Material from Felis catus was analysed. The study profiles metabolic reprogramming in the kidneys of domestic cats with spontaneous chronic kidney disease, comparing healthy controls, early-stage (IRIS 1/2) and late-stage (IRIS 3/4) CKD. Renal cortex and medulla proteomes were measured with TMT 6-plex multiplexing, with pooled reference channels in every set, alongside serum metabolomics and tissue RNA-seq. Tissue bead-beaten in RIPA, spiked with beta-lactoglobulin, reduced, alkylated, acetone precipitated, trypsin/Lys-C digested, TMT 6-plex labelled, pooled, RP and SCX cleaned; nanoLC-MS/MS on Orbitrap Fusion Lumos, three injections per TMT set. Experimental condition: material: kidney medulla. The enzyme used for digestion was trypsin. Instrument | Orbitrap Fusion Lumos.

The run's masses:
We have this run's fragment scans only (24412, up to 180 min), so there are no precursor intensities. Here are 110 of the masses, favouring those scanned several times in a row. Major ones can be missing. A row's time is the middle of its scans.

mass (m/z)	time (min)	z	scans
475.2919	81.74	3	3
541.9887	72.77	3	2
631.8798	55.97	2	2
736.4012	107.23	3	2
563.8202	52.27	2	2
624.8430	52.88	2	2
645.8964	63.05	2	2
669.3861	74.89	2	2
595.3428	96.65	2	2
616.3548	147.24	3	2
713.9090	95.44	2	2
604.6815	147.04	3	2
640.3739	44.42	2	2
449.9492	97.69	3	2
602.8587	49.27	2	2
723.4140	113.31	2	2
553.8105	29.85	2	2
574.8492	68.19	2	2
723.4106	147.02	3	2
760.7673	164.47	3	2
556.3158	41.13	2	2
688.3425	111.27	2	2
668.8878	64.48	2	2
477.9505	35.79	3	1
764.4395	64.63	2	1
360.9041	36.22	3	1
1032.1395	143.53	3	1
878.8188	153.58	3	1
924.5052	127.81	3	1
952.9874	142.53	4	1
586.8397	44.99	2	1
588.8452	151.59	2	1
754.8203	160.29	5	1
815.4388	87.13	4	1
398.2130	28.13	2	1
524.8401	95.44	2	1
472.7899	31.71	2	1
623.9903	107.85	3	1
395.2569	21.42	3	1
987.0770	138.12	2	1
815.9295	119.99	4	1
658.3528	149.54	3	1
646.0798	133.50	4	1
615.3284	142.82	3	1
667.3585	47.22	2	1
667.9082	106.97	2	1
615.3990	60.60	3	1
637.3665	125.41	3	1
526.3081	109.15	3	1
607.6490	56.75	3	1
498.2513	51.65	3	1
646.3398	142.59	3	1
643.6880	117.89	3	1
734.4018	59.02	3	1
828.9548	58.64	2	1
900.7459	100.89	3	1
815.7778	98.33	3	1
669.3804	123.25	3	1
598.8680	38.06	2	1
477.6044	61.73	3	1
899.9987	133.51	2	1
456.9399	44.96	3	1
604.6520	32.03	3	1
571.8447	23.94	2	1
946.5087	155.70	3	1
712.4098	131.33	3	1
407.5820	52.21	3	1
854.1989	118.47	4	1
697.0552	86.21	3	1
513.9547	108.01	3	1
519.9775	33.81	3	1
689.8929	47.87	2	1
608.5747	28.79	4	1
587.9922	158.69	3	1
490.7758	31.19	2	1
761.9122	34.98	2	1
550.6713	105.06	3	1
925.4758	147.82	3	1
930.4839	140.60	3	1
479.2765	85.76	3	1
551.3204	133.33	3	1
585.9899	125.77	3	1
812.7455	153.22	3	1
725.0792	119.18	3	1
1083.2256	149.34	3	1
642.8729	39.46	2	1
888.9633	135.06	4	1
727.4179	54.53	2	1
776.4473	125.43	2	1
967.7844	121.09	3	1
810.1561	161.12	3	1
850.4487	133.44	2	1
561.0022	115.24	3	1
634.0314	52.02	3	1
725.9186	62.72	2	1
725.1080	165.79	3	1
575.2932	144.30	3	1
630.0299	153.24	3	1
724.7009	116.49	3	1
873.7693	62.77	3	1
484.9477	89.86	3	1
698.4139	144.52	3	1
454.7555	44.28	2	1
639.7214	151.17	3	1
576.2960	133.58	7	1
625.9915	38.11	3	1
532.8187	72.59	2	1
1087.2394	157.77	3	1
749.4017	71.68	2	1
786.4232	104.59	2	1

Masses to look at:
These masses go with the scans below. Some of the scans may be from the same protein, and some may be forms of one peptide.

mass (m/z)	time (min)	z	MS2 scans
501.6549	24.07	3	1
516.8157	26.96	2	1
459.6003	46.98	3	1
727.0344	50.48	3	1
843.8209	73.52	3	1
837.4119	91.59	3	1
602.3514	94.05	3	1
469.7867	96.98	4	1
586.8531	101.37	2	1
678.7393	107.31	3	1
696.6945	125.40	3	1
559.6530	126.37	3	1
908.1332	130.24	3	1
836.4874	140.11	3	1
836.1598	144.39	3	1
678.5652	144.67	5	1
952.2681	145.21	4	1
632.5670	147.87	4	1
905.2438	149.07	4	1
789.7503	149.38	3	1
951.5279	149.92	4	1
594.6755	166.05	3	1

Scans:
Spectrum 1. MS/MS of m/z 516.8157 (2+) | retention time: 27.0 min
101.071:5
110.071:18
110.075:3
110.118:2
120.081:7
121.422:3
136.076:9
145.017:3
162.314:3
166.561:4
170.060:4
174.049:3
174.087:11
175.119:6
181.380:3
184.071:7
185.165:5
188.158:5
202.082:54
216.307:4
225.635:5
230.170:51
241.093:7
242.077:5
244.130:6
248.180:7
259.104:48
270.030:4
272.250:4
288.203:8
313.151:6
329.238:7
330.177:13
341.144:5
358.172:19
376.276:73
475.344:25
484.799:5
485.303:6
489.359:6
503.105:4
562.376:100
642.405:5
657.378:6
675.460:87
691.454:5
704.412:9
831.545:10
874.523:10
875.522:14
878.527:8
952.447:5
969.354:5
Call: NSGVISVK[+229.1629]
How sure: high
Source protein: C2 domain-containing protein (CPNE3, A0ABI7XRD3)
Peaks accounted for: 174.087: a(2) | 184.071: b(2)-H2O | 202.082: b(2) | 230.170: whole tag | 241.093: b(3)-H2O | 242.077: b(3)-NH3 | 244.130: int SGV | 259.104: b(3) | 330.177: a(4) | 341.144: b(4)-NH3 | 358.172: b(4) | 376.276: y(1) | 475.344: y(2) | 562.376: y(3) | 675.460: y(4) | 831.545: y(6)

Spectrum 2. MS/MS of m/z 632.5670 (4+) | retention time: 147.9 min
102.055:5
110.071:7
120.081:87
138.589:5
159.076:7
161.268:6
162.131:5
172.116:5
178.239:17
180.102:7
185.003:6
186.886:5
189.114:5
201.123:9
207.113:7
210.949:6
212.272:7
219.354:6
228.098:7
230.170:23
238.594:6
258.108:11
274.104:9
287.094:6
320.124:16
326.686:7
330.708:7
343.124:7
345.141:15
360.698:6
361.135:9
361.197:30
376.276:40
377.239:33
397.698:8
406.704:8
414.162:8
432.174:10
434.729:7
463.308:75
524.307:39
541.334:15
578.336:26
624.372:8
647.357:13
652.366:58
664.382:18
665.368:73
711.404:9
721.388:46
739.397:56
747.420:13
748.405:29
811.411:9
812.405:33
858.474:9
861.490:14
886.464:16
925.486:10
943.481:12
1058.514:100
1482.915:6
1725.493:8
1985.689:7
Call: [+229.1629]-FFQSFGDLSSADAIM[+15.9949]SN[+0.9840]SK[+229.1629]
How sure: high
Source protein: a variant or close relative of Hemoglobin subunit beta-A/B (HBB, P07412)
Peaks accounted for: 120.081: imm. F | 159.076: int SA | 201.123: int LS | 230.170: whole tag | 258.108: int ADA | 274.104: int SAD | 320.124: int FGD | 345.141: int SADA | 361.135: int SSAD | 376.276: y(1) | 377.239: b(1) | 397.698: y(5)-H2O++ | 406.704: y(5)++ | 463.308: y(2) | 524.307: b(2) | 578.336: y(3) | 624.372: a(3) | 647.357: y(4)-H2O | 652.366: b(3) | 665.368: y(4) | 711.404: a(4) | 721.388: b(4)-H2O | 739.397: b(4) | 748.405: y(5)-CH4SO | 812.405: y(5) | 858.474: a(5) | 861.490: y(6)-CH4SO | 886.464: b(5) | 925.486: y(6) | 943.481: b(6) | 1058.514: b(7)

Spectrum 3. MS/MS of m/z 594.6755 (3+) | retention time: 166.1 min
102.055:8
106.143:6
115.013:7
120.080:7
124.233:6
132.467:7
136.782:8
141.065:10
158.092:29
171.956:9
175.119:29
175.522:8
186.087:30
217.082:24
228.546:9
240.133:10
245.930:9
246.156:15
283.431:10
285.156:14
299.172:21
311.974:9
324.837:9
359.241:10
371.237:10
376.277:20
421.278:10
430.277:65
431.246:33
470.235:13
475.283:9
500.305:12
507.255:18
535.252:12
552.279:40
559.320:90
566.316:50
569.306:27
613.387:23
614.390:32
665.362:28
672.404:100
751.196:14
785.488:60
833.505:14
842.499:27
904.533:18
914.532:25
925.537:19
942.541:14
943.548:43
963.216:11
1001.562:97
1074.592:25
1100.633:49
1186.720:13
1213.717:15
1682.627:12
Call: NALGNVLVSELLEALAR
How sure: high
Source protein: Enoyl-CoA hydratase domain containing 2 (ECHDC2, A0ABI7ZC36)
Peaks accounted for: 102.055: imm. E | 158.092: a(2) | 175.119: y(1) | 186.087: b(2) | 217.082: int SE | 246.156: y(2) | 285.156: int LGN | 299.172: b(3) | 359.241: y(3) | 430.277: y(4) | 470.235: b(5) | 552.279: b(6)-NH3 | 559.320: y(5) | 569.306: b(6) | 665.362: b(7)-NH3 | 672.404: y(6) | 785.488: y(7) | 914.532: y(8) | 1001.562: y(9) | 1100.633: y(10) | 1213.717: y(11)

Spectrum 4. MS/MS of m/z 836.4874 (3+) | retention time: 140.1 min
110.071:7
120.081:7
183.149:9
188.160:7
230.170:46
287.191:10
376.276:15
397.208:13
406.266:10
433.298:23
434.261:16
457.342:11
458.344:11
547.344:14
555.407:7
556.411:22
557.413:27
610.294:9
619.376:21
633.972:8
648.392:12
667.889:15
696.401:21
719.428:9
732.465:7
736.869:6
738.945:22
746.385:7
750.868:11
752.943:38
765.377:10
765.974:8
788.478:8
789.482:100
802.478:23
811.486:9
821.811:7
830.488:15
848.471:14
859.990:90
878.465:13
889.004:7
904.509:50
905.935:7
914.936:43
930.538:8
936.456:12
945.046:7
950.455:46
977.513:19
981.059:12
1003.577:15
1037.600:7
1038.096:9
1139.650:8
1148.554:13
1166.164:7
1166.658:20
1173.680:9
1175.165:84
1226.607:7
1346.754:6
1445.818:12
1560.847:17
Call: [+229.1629]-GFLTAEEK[+229.1629]GLVN[+0.9840]GLWGK[+229.1629]
How sure: high
Source protein: Hemoglobin subunit beta-A/B (HBB, P07412) (or a close relative)
Peaks accounted for: 120.081: imm. F | 230.170: whole tag | 287.191: b(1) | 376.276: y(1) | 406.266: a(2) | 433.298: y(2) | 434.261: b(2) | 547.344: b(3) | 619.376: y(3) | 648.392: b(4) | 667.889: b(8)++ | 696.401: b(9)++ | 719.428: b(5) | 732.465: y(4) | 752.943: b(10)++ | 765.974: y(10)++ | 789.482: y(5) | 802.478: b(11)++ | 830.488: y(11)++ | 848.471: b(6) | 859.990: b(12)++ | 904.509: y(6) | 930.538: y(13)++ | 945.046: b(14)++ | 977.513: b(7) | 981.059: y(14)++ | 1003.577: y(7) | 1037.600: y(15)++ | 1038.096: y(15)++ M+1 | 1173.680: y(9)

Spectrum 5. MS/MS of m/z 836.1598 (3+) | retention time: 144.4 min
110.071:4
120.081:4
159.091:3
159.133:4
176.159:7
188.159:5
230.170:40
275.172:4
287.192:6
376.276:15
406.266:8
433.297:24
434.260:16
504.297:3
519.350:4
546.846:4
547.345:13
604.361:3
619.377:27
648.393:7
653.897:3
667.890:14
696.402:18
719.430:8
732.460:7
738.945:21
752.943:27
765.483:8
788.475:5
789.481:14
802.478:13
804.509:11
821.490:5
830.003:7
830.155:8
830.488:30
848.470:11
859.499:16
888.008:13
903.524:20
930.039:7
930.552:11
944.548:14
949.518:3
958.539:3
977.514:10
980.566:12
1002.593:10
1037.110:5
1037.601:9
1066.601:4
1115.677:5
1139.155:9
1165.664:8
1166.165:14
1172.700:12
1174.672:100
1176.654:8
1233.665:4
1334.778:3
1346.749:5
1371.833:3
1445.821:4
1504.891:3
Against scan 4, this peptide measures about 0.98 Da lighter. Shared peaks include scan 4's b(9)++, b(10)++, b(11)++, y(1), y(2), y(3), y(4) and y(5). Shifted by that mass, divided by the ion's charge: that scan's b(12)++ to 859.499, b(14)++ to 944.548, y(6) to 903.524, y(7) to 1002.593, y(9) to 1172.700.
Call: [+229.1629]-GFLTAEEK[+229.1629]GLVNGLWGK[+229.1629]
How sure: high
Source protein: Hemoglobin subunit beta-A/B (HBB, P07412) (or a close relative)
Peaks accounted for: 120.081: imm. F | 159.091: imm. W | 230.170: whole tag | 287.192: b(1) | 376.276: y(1) | 406.266: a(2) | 433.297: y(2) | 434.260: b(2) | 519.350: a(3) | 547.345: b(3) | 619.377: y(3) | 648.393: b(4) | 667.890: b(8)++ | 696.402: b(9)++ | 719.430: b(5) | 732.460: y(4) | 752.943: b(10)++ | 765.483: y(10)++ | 789.481: y(5) | 802.478: b(11)++ | 821.490: y(11)-NH3++ | 830.003: y(11)++ | 830.155: precursor-H2O+++ | 830.488: precursor-NH3+++ | 848.470: b(6) | 859.499: b(12)++ | 888.008: b(13)++ | 903.524: y(6) | 930.039: y(13)++ | 944.548: b(14)++ | 949.518: a(7) | 977.514: b(7) | 980.566: y(14)++ | 1002.593: y(7) | 1037.110: y(15)++ | 1115.677: y(8) | 1172.700: y(9) | 1334.778: b(8) | 1504.891: b(10)

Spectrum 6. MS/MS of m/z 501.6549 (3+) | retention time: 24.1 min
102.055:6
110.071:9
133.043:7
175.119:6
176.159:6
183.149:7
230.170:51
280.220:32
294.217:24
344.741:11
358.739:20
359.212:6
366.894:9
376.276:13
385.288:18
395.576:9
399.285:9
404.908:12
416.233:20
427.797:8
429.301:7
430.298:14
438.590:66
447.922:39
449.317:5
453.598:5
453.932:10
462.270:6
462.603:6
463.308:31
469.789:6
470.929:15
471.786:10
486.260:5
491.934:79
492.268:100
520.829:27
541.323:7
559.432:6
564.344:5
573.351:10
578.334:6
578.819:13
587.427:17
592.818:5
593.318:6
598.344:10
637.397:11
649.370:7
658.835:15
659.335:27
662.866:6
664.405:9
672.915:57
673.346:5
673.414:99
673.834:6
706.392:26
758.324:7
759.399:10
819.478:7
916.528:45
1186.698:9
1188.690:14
Call: [+229.1629]-K[+229.1629]PIGADSK[+229.1629]
How sure: high
Source protein: LIM zinc-binding domain-containing protein (FHL1, A0ABI7WN21)
Peaks accounted for: 230.170: whole tag | 294.217: b(1)++ | 376.276: y(1) | 399.285: b(3)++ | 427.797: b(4)++ | 463.308: y(2) | 520.829: b(6)++ | 559.432: a(1) | 564.344: b(7)++ | 578.334: y(3) | 587.427: b(1) | 649.370: y(4) | 706.392: y(5) | 819.478: y(6) | 916.528: y(7)

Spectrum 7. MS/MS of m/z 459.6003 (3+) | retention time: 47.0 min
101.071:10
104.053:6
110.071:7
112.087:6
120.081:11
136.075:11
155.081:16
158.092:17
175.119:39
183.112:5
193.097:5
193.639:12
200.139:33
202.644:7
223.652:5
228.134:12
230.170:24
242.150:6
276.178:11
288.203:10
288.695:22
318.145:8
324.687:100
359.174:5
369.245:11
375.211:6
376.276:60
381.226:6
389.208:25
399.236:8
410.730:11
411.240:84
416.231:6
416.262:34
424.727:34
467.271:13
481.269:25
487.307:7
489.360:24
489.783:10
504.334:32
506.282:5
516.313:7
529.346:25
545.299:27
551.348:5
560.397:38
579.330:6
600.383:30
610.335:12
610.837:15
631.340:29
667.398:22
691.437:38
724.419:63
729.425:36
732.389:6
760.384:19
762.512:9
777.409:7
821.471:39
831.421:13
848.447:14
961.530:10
Call: [+229.1629]-RFDEAIQLR
How sure: high
Source protein: ATP-dependent 6-phosphofructokinase (PFKL, A0ABI7XWV2)
Peaks accounted for: 101.071: imm. Q | 112.087: imm. R-NH3 | 120.081: imm. F | 158.092: y(1)-NH3 | 175.119: y(1) | 193.639: b(1)++ | 230.170: whole tag | 242.150: int IQ | 288.203: y(2) | 324.687: b(3)++ | 389.208: b(4)++ | 399.236: y(3)-NH3 | 416.262: y(3) | 424.727: b(5)++ | 481.269: b(6)++ | 516.313: b(2)-NH3 | 529.346: y(4) | 545.299: b(7)++ | 600.383: y(5) | 631.340: b(3)-NH3 | 729.425: y(6) | 760.384: b(4)-NH3 | 777.409: b(4) | 831.421: b(5)-NH3 | 848.447: b(5) | 961.530: b(6)

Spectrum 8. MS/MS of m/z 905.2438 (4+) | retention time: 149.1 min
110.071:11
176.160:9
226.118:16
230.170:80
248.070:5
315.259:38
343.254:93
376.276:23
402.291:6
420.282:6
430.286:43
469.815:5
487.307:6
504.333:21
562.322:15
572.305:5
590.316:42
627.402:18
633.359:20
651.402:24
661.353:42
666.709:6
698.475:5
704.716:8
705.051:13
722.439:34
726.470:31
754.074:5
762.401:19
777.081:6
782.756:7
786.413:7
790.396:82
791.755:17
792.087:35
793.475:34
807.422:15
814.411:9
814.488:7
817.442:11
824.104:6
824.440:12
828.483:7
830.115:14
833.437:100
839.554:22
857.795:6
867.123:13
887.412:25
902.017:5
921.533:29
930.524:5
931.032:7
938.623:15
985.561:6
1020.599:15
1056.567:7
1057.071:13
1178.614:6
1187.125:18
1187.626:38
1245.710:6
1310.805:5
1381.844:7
Call: [+229.1629]-LLGNVLVC[+57.0215]VLAHHFGHDFNPQVQAAFQK[+229.1629]
How sure: high
Source protein: Hemoglobin subunit beta-A/B (HBB, P07412) (or a close relative)
Peaks accounted for: 110.071: imm. H | 226.118: int PQ | 230.170: whole tag | 315.259: a(1) | 343.254: b(1) | 376.276: y(1) | 487.307: y(2)-NH3 | 504.333: y(2) | 627.402: b(4) | 651.402: y(3) | 698.475: a(5) | 704.716: b(17)+++ | 705.051: b(17)+++ M+1 | 722.439: y(4) | 726.470: b(5) | 791.755: b(19)+++ | 792.087: b(19)+++ M+1 | 793.475: y(5) | 824.104: b(20)+++ | 824.440: b(20)+++ M+1 | 828.483: b(13)++ | 839.554: b(6) | 902.017: b(14)++ | 921.533: y(6) | 930.524: b(15)++ | 931.032: b(15)++ M+1 | 938.623: b(7) | 1020.599: y(7) | 1056.567: b(17)++ | 1057.071: b(17)++ M+1 | 1178.614: b(19)-NH3++ | 1187.125: b(19)++ | 1187.626: b(19)++ M+1 | 1245.710: y(9) | 1310.805: b(10) | 1381.844: b(11)

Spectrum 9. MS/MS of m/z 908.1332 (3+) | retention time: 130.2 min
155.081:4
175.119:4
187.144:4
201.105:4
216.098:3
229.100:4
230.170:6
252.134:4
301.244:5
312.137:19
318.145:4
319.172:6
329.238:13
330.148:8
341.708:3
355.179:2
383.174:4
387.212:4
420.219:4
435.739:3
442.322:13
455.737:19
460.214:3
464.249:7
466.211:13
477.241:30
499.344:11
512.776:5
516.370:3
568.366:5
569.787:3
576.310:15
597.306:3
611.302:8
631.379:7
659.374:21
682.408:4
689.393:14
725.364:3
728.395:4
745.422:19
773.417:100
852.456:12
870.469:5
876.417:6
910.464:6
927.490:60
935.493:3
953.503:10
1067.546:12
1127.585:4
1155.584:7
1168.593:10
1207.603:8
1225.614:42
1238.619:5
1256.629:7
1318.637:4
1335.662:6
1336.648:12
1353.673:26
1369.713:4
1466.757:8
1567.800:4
Call: [+229.1629]-VLGC[+57.0215]NPGPMTLQGTNTYLVGTGSR
How sure: high
Source protein: Endoribonuclease LACTB2 (LACTB2, A0ABI7W6Y1)
Peaks accounted for: 155.081: int PG | 175.119: y(1) | 201.105: int PM-CO | 216.098: int TN | 229.100: int PM | 230.170: whole tag | 252.134: int PGP | 301.244: a(1) | 312.137: int PMT-H2O | 319.172: y(3) | 329.238: b(1) | 330.148: int PMT | 383.174: int PGPM | 420.219: y(4) | 442.322: b(2) | 460.214: y(5)-NH3 | 477.241: y(5) | 499.344: b(3) | 576.310: y(6) | 597.306: int PGPMTL | 631.379: a(4) | 659.374: b(4) | 689.393: y(7) | 725.364: y(14)-NH3++ | 745.422: a(5) | 773.417: b(5) | 852.456: y(8) | 870.469: b(6) | 910.464: b(7)-NH3 | 927.490: b(7) | 935.493: y(9)-H2O | 953.503: y(9) | 1067.546: y(10) | 1127.585: a(9) | 1155.584: b(9) | 1168.593: y(11) | 1207.603: y(12)-H2O | 1225.614: y(12) | 1238.619: b(10)-H2O | 1256.629: b(10) | 1335.662: y(13)-H2O | 1336.648: y(13)-NH3 | 1353.673: y(13) | 1369.713: b(11) | 1466.757: y(14) | 1567.800: y(15)

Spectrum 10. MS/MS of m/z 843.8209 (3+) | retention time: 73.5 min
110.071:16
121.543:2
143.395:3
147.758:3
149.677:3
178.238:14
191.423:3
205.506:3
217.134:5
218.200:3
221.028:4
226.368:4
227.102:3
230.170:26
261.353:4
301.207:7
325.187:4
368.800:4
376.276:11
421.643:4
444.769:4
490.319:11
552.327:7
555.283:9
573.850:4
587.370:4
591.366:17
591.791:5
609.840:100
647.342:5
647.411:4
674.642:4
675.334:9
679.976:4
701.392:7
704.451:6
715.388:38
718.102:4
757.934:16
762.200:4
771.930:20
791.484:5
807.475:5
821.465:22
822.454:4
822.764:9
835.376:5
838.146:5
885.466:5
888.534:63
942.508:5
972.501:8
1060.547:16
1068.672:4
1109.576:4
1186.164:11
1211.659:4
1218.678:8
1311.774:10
Call: [+229.1629]-AASGTK[+229.1629]EDPNLVPSITNK[+229.1629]
How sure: high
Source protein: Cytochrome c oxidase subunit 5B, mitochondrial (COX5B, A0ABI7XDT4)
Peaks accounted for: 230.170: whole tag | 301.207: b(1) | 325.187: int PNL | 376.276: y(1) | 444.769: y(6)++ | 490.319: y(2) | 552.327: b(7)++ | 591.366: y(3) | 609.840: b(8)++ | 704.451: y(4) | 715.388: b(10)++ | 771.930: b(11)++ | 791.484: y(5) | 821.465: b(12)++ | 838.146: precursor-NH3+++ | 888.534: y(6) | 1218.678: b(8) | 1311.774: y(10)

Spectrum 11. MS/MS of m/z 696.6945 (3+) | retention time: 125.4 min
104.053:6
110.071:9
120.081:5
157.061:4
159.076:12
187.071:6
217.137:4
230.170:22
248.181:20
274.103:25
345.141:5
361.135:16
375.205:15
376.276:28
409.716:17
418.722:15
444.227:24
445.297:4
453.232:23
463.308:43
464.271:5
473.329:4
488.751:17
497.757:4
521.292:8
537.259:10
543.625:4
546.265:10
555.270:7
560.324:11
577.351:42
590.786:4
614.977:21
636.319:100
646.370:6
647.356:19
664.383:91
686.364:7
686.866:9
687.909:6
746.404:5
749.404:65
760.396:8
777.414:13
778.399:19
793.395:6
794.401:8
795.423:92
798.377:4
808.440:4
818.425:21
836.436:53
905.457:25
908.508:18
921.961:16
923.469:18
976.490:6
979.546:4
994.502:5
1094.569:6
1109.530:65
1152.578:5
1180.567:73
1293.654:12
Call: [+229.1629]-SFGDLSSADAIMSNSK[+229.1629]
How sure: high
Source protein: a variant or close relative of Hemoglobin subunit beta-A/B (HBB, P07412)
Peaks accounted for: 104.053: imm. M | 120.081: imm. F | 159.076: int SA | 187.071: int AD | 230.170: whole tag | 274.103: int SAD | 345.141: int SADA | 361.135: int SSAD | 376.276: y(1) | 445.297: y(2)-H2O | 463.308: y(2) | 464.271: b(2) | 521.292: b(3) | 560.324: y(3)-NH3 | 577.351: y(3) | 636.319: b(4) | 646.370: y(4)-H2O | 647.356: y(4)-NH3 | 664.383: y(4) | 749.404: b(5) | 777.414: y(5)-H2O | 778.399: y(5)-NH3 | 795.423: y(5) | 808.440: a(6) | 818.425: b(6)-H2O | 836.436: b(6) | 905.457: b(7)-H2O | 908.508: y(6) | 923.469: b(7) | 976.490: b(8)-H2O | 979.546: y(7) | 994.502: b(8) | 1094.569: y(8) | 1109.530: b(9) | 1152.578: a(10) | 1180.567: b(10) | 1293.654: b(11)

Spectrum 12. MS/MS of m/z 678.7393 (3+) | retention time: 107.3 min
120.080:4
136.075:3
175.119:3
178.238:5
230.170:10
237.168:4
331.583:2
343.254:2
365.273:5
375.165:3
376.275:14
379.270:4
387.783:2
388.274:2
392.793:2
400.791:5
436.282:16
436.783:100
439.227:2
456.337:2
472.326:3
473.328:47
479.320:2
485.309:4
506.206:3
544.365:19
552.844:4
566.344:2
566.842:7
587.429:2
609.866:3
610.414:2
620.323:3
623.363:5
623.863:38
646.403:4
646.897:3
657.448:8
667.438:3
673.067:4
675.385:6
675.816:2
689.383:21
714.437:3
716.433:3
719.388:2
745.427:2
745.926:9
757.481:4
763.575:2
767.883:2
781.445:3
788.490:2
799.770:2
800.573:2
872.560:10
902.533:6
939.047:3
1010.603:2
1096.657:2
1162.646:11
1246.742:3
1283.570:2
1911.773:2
Call: [+229.1629]-K[+229.1629]GLDPYNMLAPK[+229.1629]
How sure: high
Source protein: Cytochrome c oxidase subunit 5B, mitochondrial (COX5B, A0ABI7XDT4)
Peaks accounted for: 136.075: imm. Y | 230.170: whole tag | 237.168: y(2)++ | 375.165: int PYN | 376.275: y(1) | 379.270: b(3)++ | 436.783: b(4)++ | 473.328: y(2) | 485.309: b(5)++ | 506.206: int PYNM | 544.365: y(3) | 566.842: b(6)++ | 587.429: b(1) | 623.863: b(7)++ | 657.448: y(4) | 673.067: precursor-NH3+++ | 689.383: b(8)++ | 745.926: b(9)++ | 781.445: b(10)++ | 788.490: y(5) | 872.560: b(4) | 902.533: y(6) | 1162.646: y(8)

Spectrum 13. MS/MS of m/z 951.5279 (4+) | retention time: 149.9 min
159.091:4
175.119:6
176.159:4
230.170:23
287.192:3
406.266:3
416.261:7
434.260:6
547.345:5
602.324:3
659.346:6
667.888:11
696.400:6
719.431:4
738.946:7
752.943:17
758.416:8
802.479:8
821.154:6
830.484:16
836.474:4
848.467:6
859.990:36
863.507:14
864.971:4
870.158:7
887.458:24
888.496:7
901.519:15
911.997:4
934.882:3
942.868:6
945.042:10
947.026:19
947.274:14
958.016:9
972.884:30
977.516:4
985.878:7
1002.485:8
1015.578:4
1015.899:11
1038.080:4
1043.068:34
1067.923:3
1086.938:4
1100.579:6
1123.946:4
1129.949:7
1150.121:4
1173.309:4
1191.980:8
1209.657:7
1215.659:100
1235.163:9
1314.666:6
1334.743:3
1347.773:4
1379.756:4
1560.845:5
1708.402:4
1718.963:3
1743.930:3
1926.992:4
Compared with scan 4, this peptide measures about 1295.64 Da heavier. Recurring here: that scan's b(6), b(7), b(8)++, b(9)++, b(10)++, b(11)++, b(12)++ and b(14)++.
Call: [+229.1629]-GFLTAEEK[+229.1629]GLVN[+0.9840]GLWGK[+229.1629]VNVDEVGGEALGR
How sure: high
Source protein: Hemoglobin subunit beta-A/B (HBB, P07412) (or a close relative)
Peaks accounted for: 159.091: imm. W | 175.119: y(1) | 230.170: whole tag | 287.192: b(1) | 406.266: a(2) | 416.261: y(4) | 434.260: b(2) | 547.345: b(3) | 602.324: y(6) | 659.346: y(7) | 667.888: b(8)++ | 696.400: b(9)++ | 719.431: b(5) | 752.943: b(10)++ | 758.416: y(8) | 802.479: b(11)++ | 830.484: b(17)+++ | 848.467: b(6) | 859.990: b(12)++ | 863.507: b(18)+++ | 864.971: y(15)++ | 887.458: y(9) | 888.496: b(13)++ | 901.519: b(19)+++ | 942.868: y(23)+++ | 945.042: b(14)++ | 947.026: precursor-H2O++++ | 947.274: precursor-NH3++++ | 958.016: y(16)++ | 972.884: b(21)+++ | 977.516: b(7) | 985.878: y(24)+++ | 1002.485: y(10) | 1015.899: b(22)+++ | 1038.080: b(15)++ | 1043.068: y(18)++ | 1067.923: b(24)+++ | 1086.938: b(25)+++ | 1100.579: y(19)++ | 1123.946: y(28)+++ | 1129.949: b(26)+++ | 1150.121: y(20)++ | 1235.163: y(22)++ | 1314.666: y(13) | 1718.963: b(12)

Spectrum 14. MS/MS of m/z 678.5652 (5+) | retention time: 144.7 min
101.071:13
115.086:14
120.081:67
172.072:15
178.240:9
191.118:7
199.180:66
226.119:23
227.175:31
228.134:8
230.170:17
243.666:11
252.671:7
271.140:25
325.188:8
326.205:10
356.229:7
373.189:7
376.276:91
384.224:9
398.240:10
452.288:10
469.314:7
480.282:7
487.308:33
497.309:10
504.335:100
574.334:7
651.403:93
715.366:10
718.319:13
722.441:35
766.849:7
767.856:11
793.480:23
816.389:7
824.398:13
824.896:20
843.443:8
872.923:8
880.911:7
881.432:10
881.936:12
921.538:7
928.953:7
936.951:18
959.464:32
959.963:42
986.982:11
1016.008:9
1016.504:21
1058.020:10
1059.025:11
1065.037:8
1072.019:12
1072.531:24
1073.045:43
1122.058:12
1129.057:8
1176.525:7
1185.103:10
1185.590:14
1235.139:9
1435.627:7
Against scan 8, this peptide measures about 229.16 Da lighter. Shared peaks include that scan's y(1), y(2), y(3), y(4), y(5) and y(6). Moved by the same mass, divided by the ion's charge: that scan's b(4) to 398.240, b(5) to 497.309, b(19)+++ to 715.366.
Call: LLGNVLVC[+57.0215]VLAHHFGHDFNPQVQAAFQK[+229.1629]
How sure: fairly high
Source protein: Hemoglobin subunit beta-A/B (HBB, P07412) (or a close relative)
Peaks accounted for: 101.071: imm. Q | 120.081: imm. F | 172.072: int GN | 199.180: a(2) | 226.119: int PQ | 227.175: b(2) | 228.134: int QV | 230.170: whole tag | 252.671: y(2)++ | 271.140: int GNV | 325.188: int PQV | 326.205: y(3)++ | 373.189: int LVC[+57.0215] | 376.276: y(1) | 384.224: int LGNV | 398.240: b(4) | 469.314: a(5) | 480.282: b(5)-NH3 | 487.308: y(2)-NH3 | 497.309: b(5) | 504.335: y(2) | 651.403: y(3) | 715.366: b(19)+++ | 722.441: y(4) | 793.480: y(5) | 921.538: y(6) | 1185.103: b(21)++

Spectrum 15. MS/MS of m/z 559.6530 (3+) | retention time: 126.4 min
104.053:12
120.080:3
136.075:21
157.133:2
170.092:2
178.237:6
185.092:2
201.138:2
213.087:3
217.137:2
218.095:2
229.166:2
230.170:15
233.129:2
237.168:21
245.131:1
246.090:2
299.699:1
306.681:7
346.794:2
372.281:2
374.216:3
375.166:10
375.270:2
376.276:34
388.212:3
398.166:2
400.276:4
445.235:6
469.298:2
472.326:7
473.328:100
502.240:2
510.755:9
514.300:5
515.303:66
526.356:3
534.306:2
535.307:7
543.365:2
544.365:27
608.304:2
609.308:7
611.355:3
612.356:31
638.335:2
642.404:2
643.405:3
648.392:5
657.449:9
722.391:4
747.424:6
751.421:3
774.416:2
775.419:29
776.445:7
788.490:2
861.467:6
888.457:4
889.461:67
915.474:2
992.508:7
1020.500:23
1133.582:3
Compared with scan 12, this peptide measures about 357.26 Da lighter. Shared peaks include scan 12's y(1), y(2), y(2)++, y(3), y(4) and y(5). Moved by the same mass: scan 12's b(4) to 515.303 (b(3) here).
Call: [+229.1629]-GLDPYNMLAPK[+229.1629]
How sure: high
Source protein: Cytochrome c oxidase subunit 5B, mitochondrial (COX5B, A0ABI7XDT4)
Peaks accounted for: 104.053: imm. M | 136.075: imm. Y | 185.092: int DP-CO | 213.087: int DP | 217.137: int ML-CO | 218.095: int NM-CO | 230.170: whole tag | 237.168: y(2)++ | 245.131: int ML | 246.090: int NM | 372.281: a(2) | 375.166: int PYN | 376.276: y(1) | 400.276: b(2) | 473.328: y(2) | 515.303: b(3) | 526.356: y(3)-H2O | 544.365: y(3) | 612.356: b(4) | 657.449: y(4) | 747.424: a(5) | 775.419: b(5) | 788.490: y(5) | 861.467: a(6) | 889.461: b(6) | 992.508: a(7) | 1020.500: b(7) | 1133.582: b(8)

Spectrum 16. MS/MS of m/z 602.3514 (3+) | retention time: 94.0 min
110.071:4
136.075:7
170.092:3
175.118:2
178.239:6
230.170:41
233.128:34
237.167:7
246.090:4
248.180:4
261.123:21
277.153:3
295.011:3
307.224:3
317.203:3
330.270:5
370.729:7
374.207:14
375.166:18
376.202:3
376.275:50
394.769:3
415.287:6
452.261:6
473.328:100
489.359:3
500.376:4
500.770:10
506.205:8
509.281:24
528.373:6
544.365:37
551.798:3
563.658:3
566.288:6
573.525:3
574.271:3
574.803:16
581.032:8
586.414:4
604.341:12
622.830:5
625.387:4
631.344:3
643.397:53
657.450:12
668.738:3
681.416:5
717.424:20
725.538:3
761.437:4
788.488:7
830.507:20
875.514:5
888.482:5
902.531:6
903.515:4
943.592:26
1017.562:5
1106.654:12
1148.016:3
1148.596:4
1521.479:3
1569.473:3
Against scan 12, this peptide measures about 229.16 Da lighter. Shared peaks include scan 12's y(1), y(2), y(2)++, y(3), y(4), y(5) and y(6). Moved by the same mass, divided by the ion's charge: that scan's b(4) to 643.397, b(5)++ to 370.729, b(6)++ to 452.261, b(7)++ to 509.281, b(8)++ to 574.803.
Call: K[+229.1629]GLDPYNMLAPK[+229.1629]
How sure: medium
Other contenders: [+229.1629]-KGLDPYNMLAPK[+229.1629] (very low)
Source protein: Cytochrome c oxidase subunit 5B, mitochondrial (COX5B, A0ABI7XDT4)
Peaks accounted for (top candidate): 136.075: imm. Y | 230.170: whole tag | 233.128: int PY-CO | 237.167: y(2)++ | 246.090: int NM | 261.123: int PY | 330.270: a(1) | 370.729: b(5)++ | 375.166: int PYN | 376.275: y(1) | 415.287: b(2) | 452.261: b(6)++ | 473.328: y(2) | 500.376: a(3) | 500.770: b(7)-NH3++ | 506.205: int PYNM | 509.281: b(7)++ | 528.373: b(3) | 544.365: y(3) | 566.288: b(8)-NH3++ | 574.803: b(8)++ | 622.830: b(9)-NH3++ | 625.387: b(4)-H2O | 631.344: b(9)++ | 643.397: b(4) | 657.450: y(4) | 788.488: y(5) | 875.514: a(6) | 902.531: y(6) | 903.515: b(6) | 1017.562: b(7) | 1148.596: b(8)

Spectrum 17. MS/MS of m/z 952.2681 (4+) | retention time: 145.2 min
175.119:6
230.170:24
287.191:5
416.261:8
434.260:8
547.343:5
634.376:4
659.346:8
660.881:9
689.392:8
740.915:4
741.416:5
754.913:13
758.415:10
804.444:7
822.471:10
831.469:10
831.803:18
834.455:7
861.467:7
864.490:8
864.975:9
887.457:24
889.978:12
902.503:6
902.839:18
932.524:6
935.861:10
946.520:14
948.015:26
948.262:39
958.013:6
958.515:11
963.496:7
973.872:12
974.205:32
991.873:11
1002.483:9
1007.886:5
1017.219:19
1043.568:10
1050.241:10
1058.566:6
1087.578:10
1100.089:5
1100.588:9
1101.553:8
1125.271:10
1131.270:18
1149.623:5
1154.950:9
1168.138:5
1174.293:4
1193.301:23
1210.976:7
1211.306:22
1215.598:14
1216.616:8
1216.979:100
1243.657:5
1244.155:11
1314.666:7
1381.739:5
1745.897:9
Call: [+229.1629]-GFLSAEEK[+229.1629]GMVNGLWGK[+229.1629]VNVDEVGGEALGR
How sure: high
Source protein: a variant or close relative of Hemoglobin subunit beta-A/B (HBB, P07412)
Peaks accounted for: 175.119: y(1) | 230.170: whole tag | 287.191: b(1) | 416.261: y(4) | 434.260: b(2) | 547.343: b(3) | 634.376: b(4) | 659.346: y(7) | 660.881: b(8)++ | 689.392: b(9)++ | 754.913: b(10)++ | 758.415: y(8) | 804.444: b(11)++ | 831.469: b(17)+++ | 831.803: b(17)+++ M+1 | 834.455: b(6) | 861.467: b(12)++ | 864.490: b(18)+++ | 864.975: y(15)++ | 887.457: y(9) | 889.978: b(13)++ | 902.503: b(19)+++ | 902.839: b(19)+++ M+1 | 946.520: b(14)++ | 948.015: precursor-NH3++++ | 948.262: precursor-NH3++++ M+1 | 958.013: y(16)++ | 958.515: y(16)++ M+1 | 963.496: b(7) | 973.872: b(21)+++ | 974.205: b(21)+++ M+1 | 1002.483: y(10) | 1100.089: y(19)++ | 1100.588: y(19)++ M+1 | 1101.553: y(11) | 1149.623: y(20)++ | 1211.306: b(29)+++ | 1215.598: y(12) | 1243.657: y(22)++ | 1244.155: y(22)++ M+1 | 1314.666: y(13)

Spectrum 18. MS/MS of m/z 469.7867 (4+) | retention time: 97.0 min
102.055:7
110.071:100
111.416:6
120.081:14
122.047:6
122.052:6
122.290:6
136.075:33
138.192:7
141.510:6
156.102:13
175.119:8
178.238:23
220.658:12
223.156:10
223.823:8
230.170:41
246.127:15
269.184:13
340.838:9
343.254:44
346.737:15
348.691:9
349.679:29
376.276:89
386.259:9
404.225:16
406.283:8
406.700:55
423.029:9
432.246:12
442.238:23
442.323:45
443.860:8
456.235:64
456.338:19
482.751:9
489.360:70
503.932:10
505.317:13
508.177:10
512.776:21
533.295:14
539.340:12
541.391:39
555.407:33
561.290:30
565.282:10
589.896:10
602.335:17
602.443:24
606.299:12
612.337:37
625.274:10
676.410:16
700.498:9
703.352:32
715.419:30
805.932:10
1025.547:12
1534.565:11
Call: [+229.1629]-MAEHNVLLHLIK[+229.1629]
How sure: high
Source protein: Endoribonuclease LACTB2 (LACTB2, A0ABI7W6Y1)
Peaks accounted for: 102.055: imm. E | 110.071: imm. H | 230.170: whole tag | 349.679: b(4)++ | 376.276: y(1) | 406.700: b(5)++ | 432.246: b(2) | 456.235: b(6)++ | 489.360: y(2) | 512.776: b(7)++ | 533.295: a(3) | 561.290: b(3) | 589.896: y(8)++ | 602.443: y(3)

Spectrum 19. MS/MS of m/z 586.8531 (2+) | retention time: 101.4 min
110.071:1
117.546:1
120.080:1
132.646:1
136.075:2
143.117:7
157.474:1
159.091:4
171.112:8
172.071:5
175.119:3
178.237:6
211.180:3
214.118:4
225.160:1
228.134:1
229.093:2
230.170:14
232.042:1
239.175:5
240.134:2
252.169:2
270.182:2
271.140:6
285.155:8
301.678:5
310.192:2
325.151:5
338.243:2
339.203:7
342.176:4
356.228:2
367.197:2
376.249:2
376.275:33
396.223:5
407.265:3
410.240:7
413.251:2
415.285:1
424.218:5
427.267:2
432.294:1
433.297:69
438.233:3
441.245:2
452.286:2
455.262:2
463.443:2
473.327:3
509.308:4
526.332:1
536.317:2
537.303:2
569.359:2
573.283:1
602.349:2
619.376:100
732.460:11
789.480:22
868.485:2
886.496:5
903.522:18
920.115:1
Compared with scan 5, the neutral mass is about 1333.77 Da lighter. The peaks in common include scan 5's y(1), y(2), y(3), y(4), y(5) and y(6).
Call: GLVNGLWGK[+229.1629]
How sure: high
Source protein: Hemoglobin subunit beta-A/B (HBB, P07412) (or a close relative)
Peaks accounted for: 143.117: a(2) | 159.091: imm. W | 171.112: b(2) | 172.071: int NG | 214.118: int VN | 230.170: whole tag | 252.169: b(3)-H2O | 270.182: b(3) | 271.140: int VNG | 285.155: int NGL | 367.197: b(4)-NH3 | 376.275: y(1) | 413.251: a(5) | 415.285: y(2)-H2O | 424.218: b(5)-NH3 | 433.297: y(2) | 441.245: b(5) | 536.317: b(6)-H2O | 537.303: b(6)-NH3 | 602.349: y(3)-NH3 | 619.376: y(3) | 732.460: y(4) | 789.480: y(5) | 886.496: y(6)-NH3 | 903.522: y(6)

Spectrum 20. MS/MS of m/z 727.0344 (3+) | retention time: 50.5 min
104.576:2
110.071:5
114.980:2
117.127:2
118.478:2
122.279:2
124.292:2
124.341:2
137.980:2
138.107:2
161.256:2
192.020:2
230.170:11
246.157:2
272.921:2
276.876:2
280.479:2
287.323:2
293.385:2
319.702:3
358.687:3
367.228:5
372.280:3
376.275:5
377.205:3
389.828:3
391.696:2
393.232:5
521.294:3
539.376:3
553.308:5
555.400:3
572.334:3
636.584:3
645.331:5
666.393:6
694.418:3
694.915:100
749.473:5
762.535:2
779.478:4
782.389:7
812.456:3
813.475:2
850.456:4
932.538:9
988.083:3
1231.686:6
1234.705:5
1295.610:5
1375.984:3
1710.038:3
Call: [+229.1629]-HWILPQDYDHAQAEAR
How sure: fairly high
Source protein: EF-hand domain-containing protein (RCN1, A0ABI7XJI8)
Peaks accounted for: 110.071: imm. H | 230.170: whole tag | 246.157: y(2) | 367.228: b(1) | 391.696: y(7)++ | 553.308: b(2) | 645.331: y(6) | 666.393: b(3) | 779.478: b(4) | 782.389: y(7)

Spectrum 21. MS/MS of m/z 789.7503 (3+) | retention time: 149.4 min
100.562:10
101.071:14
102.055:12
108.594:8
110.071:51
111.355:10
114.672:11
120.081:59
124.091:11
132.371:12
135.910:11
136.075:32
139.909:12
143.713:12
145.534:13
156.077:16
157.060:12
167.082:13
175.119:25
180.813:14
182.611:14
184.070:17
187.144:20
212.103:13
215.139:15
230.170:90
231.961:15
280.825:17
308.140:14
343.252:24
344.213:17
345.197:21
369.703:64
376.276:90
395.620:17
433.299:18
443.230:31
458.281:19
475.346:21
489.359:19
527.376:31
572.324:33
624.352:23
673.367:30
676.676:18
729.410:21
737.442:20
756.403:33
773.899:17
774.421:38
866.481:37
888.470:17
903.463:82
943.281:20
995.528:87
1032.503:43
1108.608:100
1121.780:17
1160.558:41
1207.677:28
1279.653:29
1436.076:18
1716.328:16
Call: [+229.1629]-DINTTEEQVLEEIVNHVR
How sure: high
Source protein: Acyl-CoA synthetase short-chain family member 3, mitochondrial (ACSS3, A0ABI7XHX6)
Peaks accounted for: 101.071: imm. Q | 102.055: imm. E | 110.071: imm. H | 175.119: y(1) | 230.170: whole tag | 345.197: b(1) | 458.281: b(2) | 572.324: b(3) | 624.352: y(5) | 673.367: b(4) | 737.442: y(6) | 756.403: b(5)-H2O | 774.421: b(5) | 866.481: y(7) | 903.463: b(6) | 995.528: y(8) | 1032.503: b(7) | 1108.608: y(9) | 1160.558: b(8) | 1207.677: y(10)

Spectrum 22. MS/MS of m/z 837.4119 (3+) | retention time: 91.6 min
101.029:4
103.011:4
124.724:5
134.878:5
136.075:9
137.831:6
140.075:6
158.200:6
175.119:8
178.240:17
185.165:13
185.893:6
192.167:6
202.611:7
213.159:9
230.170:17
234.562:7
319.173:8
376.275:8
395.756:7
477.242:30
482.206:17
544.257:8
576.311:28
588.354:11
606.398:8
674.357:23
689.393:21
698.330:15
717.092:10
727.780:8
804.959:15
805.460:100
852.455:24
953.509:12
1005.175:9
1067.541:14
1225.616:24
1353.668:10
Against scan 9, the neutral mass is about 212.16 Da lighter. Shared peaks include that scan's y(5), y(6), y(7), y(8), y(9), y(10), y(12) and y(13).
Call: [+229.1629]-GC[+57.0215]NPGPMTLQGTNTYLVGTGSR
How sure: fairly high
Source protein: Endoribonuclease LACTB2 (LACTB2, A0ABI7W6Y1)
Peaks accounted for: 136.075: imm. Y | 175.119: y(1) | 230.170: whole tag | 319.173: y(3) | 477.242: y(5) | 576.311: y(6) | 689.393: y(7) | 852.455: y(8) | 953.509: y(9) | 1067.541: y(10) | 1225.616: y(12) | 1353.668: y(13)

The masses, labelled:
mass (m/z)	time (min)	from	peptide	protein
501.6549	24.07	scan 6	[+229.1629]-K[+229.1629]PIGADSK[+229.1629]	FHL1
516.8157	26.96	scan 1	NSGVISVK[+229.1629]	CPNE3
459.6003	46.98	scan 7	[+229.1629]-RFDEAIQLR	PFKL
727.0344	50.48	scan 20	[+229.1629]-HWILPQDYDHAQAEAR	RCN1
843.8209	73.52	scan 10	[+229.1629]-AASGTK[+229.1629]EDPNLVPSITNK[+229.1629]	COX5B
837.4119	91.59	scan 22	[+229.1629]-GC[+57.0215]NPGPMTLQGTNTYLVGTGSR	LACTB2
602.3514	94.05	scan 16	K[+229.1629]GLDPYNMLAPK[+229.1629] (site uncertain)	COX5B
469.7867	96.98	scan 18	[+229.1629]-MAEHNVLLHLIK[+229.1629]	LACTB2
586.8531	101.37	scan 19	GLVNGLWGK[+229.1629]	HBB (or a close relative)
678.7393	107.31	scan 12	[+229.1629]-K[+229.1629]GLDPYNMLAPK[+229.1629]	COX5B
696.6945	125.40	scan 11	[+229.1629]-SFGDLSSADAIMSNSK[+229.1629]	a variant or close relative of HBB
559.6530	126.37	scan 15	[+229.1629]-GLDPYNMLAPK[+229.1629]	COX5B
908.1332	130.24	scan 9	[+229.1629]-VLGC[+57.0215]NPGPMTLQGTNTYLVGTGSR	LACTB2
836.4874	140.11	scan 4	[+229.1629]-GFLTAEEK[+229.1629]GLVN[+0.9840]GLWGK[+229.1629]	HBB (or a close relative)
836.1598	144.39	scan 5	[+229.1629]-GFLTAEEK[+229.1629]GLVNGLWGK[+229.1629]	HBB (or a close relative)
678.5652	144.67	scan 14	LLGNVLVC[+57.0215]VLAHHFGHDFNPQVQAAFQK[+229.1629]	HBB (or a close relative)
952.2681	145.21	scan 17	[+229.1629]-GFLSAEEK[+229.1629]GMVNGLWGK[+229.1629]VNVDEVGGEALGR	a variant or close relative of HBB
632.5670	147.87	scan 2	[+229.1629]-FFQSFGDLSSADAIM[+15.9949]SN[+0.9840]SK[+229.1629]	a variant or close relative of HBB
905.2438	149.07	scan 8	[+229.1629]-LLGNVLVC[+57.0215]VLAHHFGHDFNPQVQAAFQK[+229.1629]	HBB (or a close relative)
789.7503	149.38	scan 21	[+229.1629]-DINTTEEQVLEEIVNHVR	ACSS3
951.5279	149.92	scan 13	[+229.1629]-GFLTAEEK[+229.1629]GLVN[+0.9840]GLWGK[+229.1629]VNVDEVGGEALGR	HBB (or a close relative)
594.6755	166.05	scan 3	NALGNVLVSELLEALAR	ECHDC2

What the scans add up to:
- Scans 2, 4, 5, 8, 11, 13, 14, 17 and 19: 7 peptides of Hemoglobin subunit beta-A/B (HBB, P07412) or of its close relatives.
- Scans 9, 18 and 22: 3 peptides of Endoribonuclease LACTB2 (LACTB2, A0ABI7W6Y1). These scans cover residues 18-41 and 256-267 of its 288 residues.
- Scans 10, 12, 15 and 16: 3 peptides of Cytochrome c oxidase subunit 5B, mitochondrial (COX5B, A0ABI7XDT4). These scans cover residues 57-86 of its 129 residues.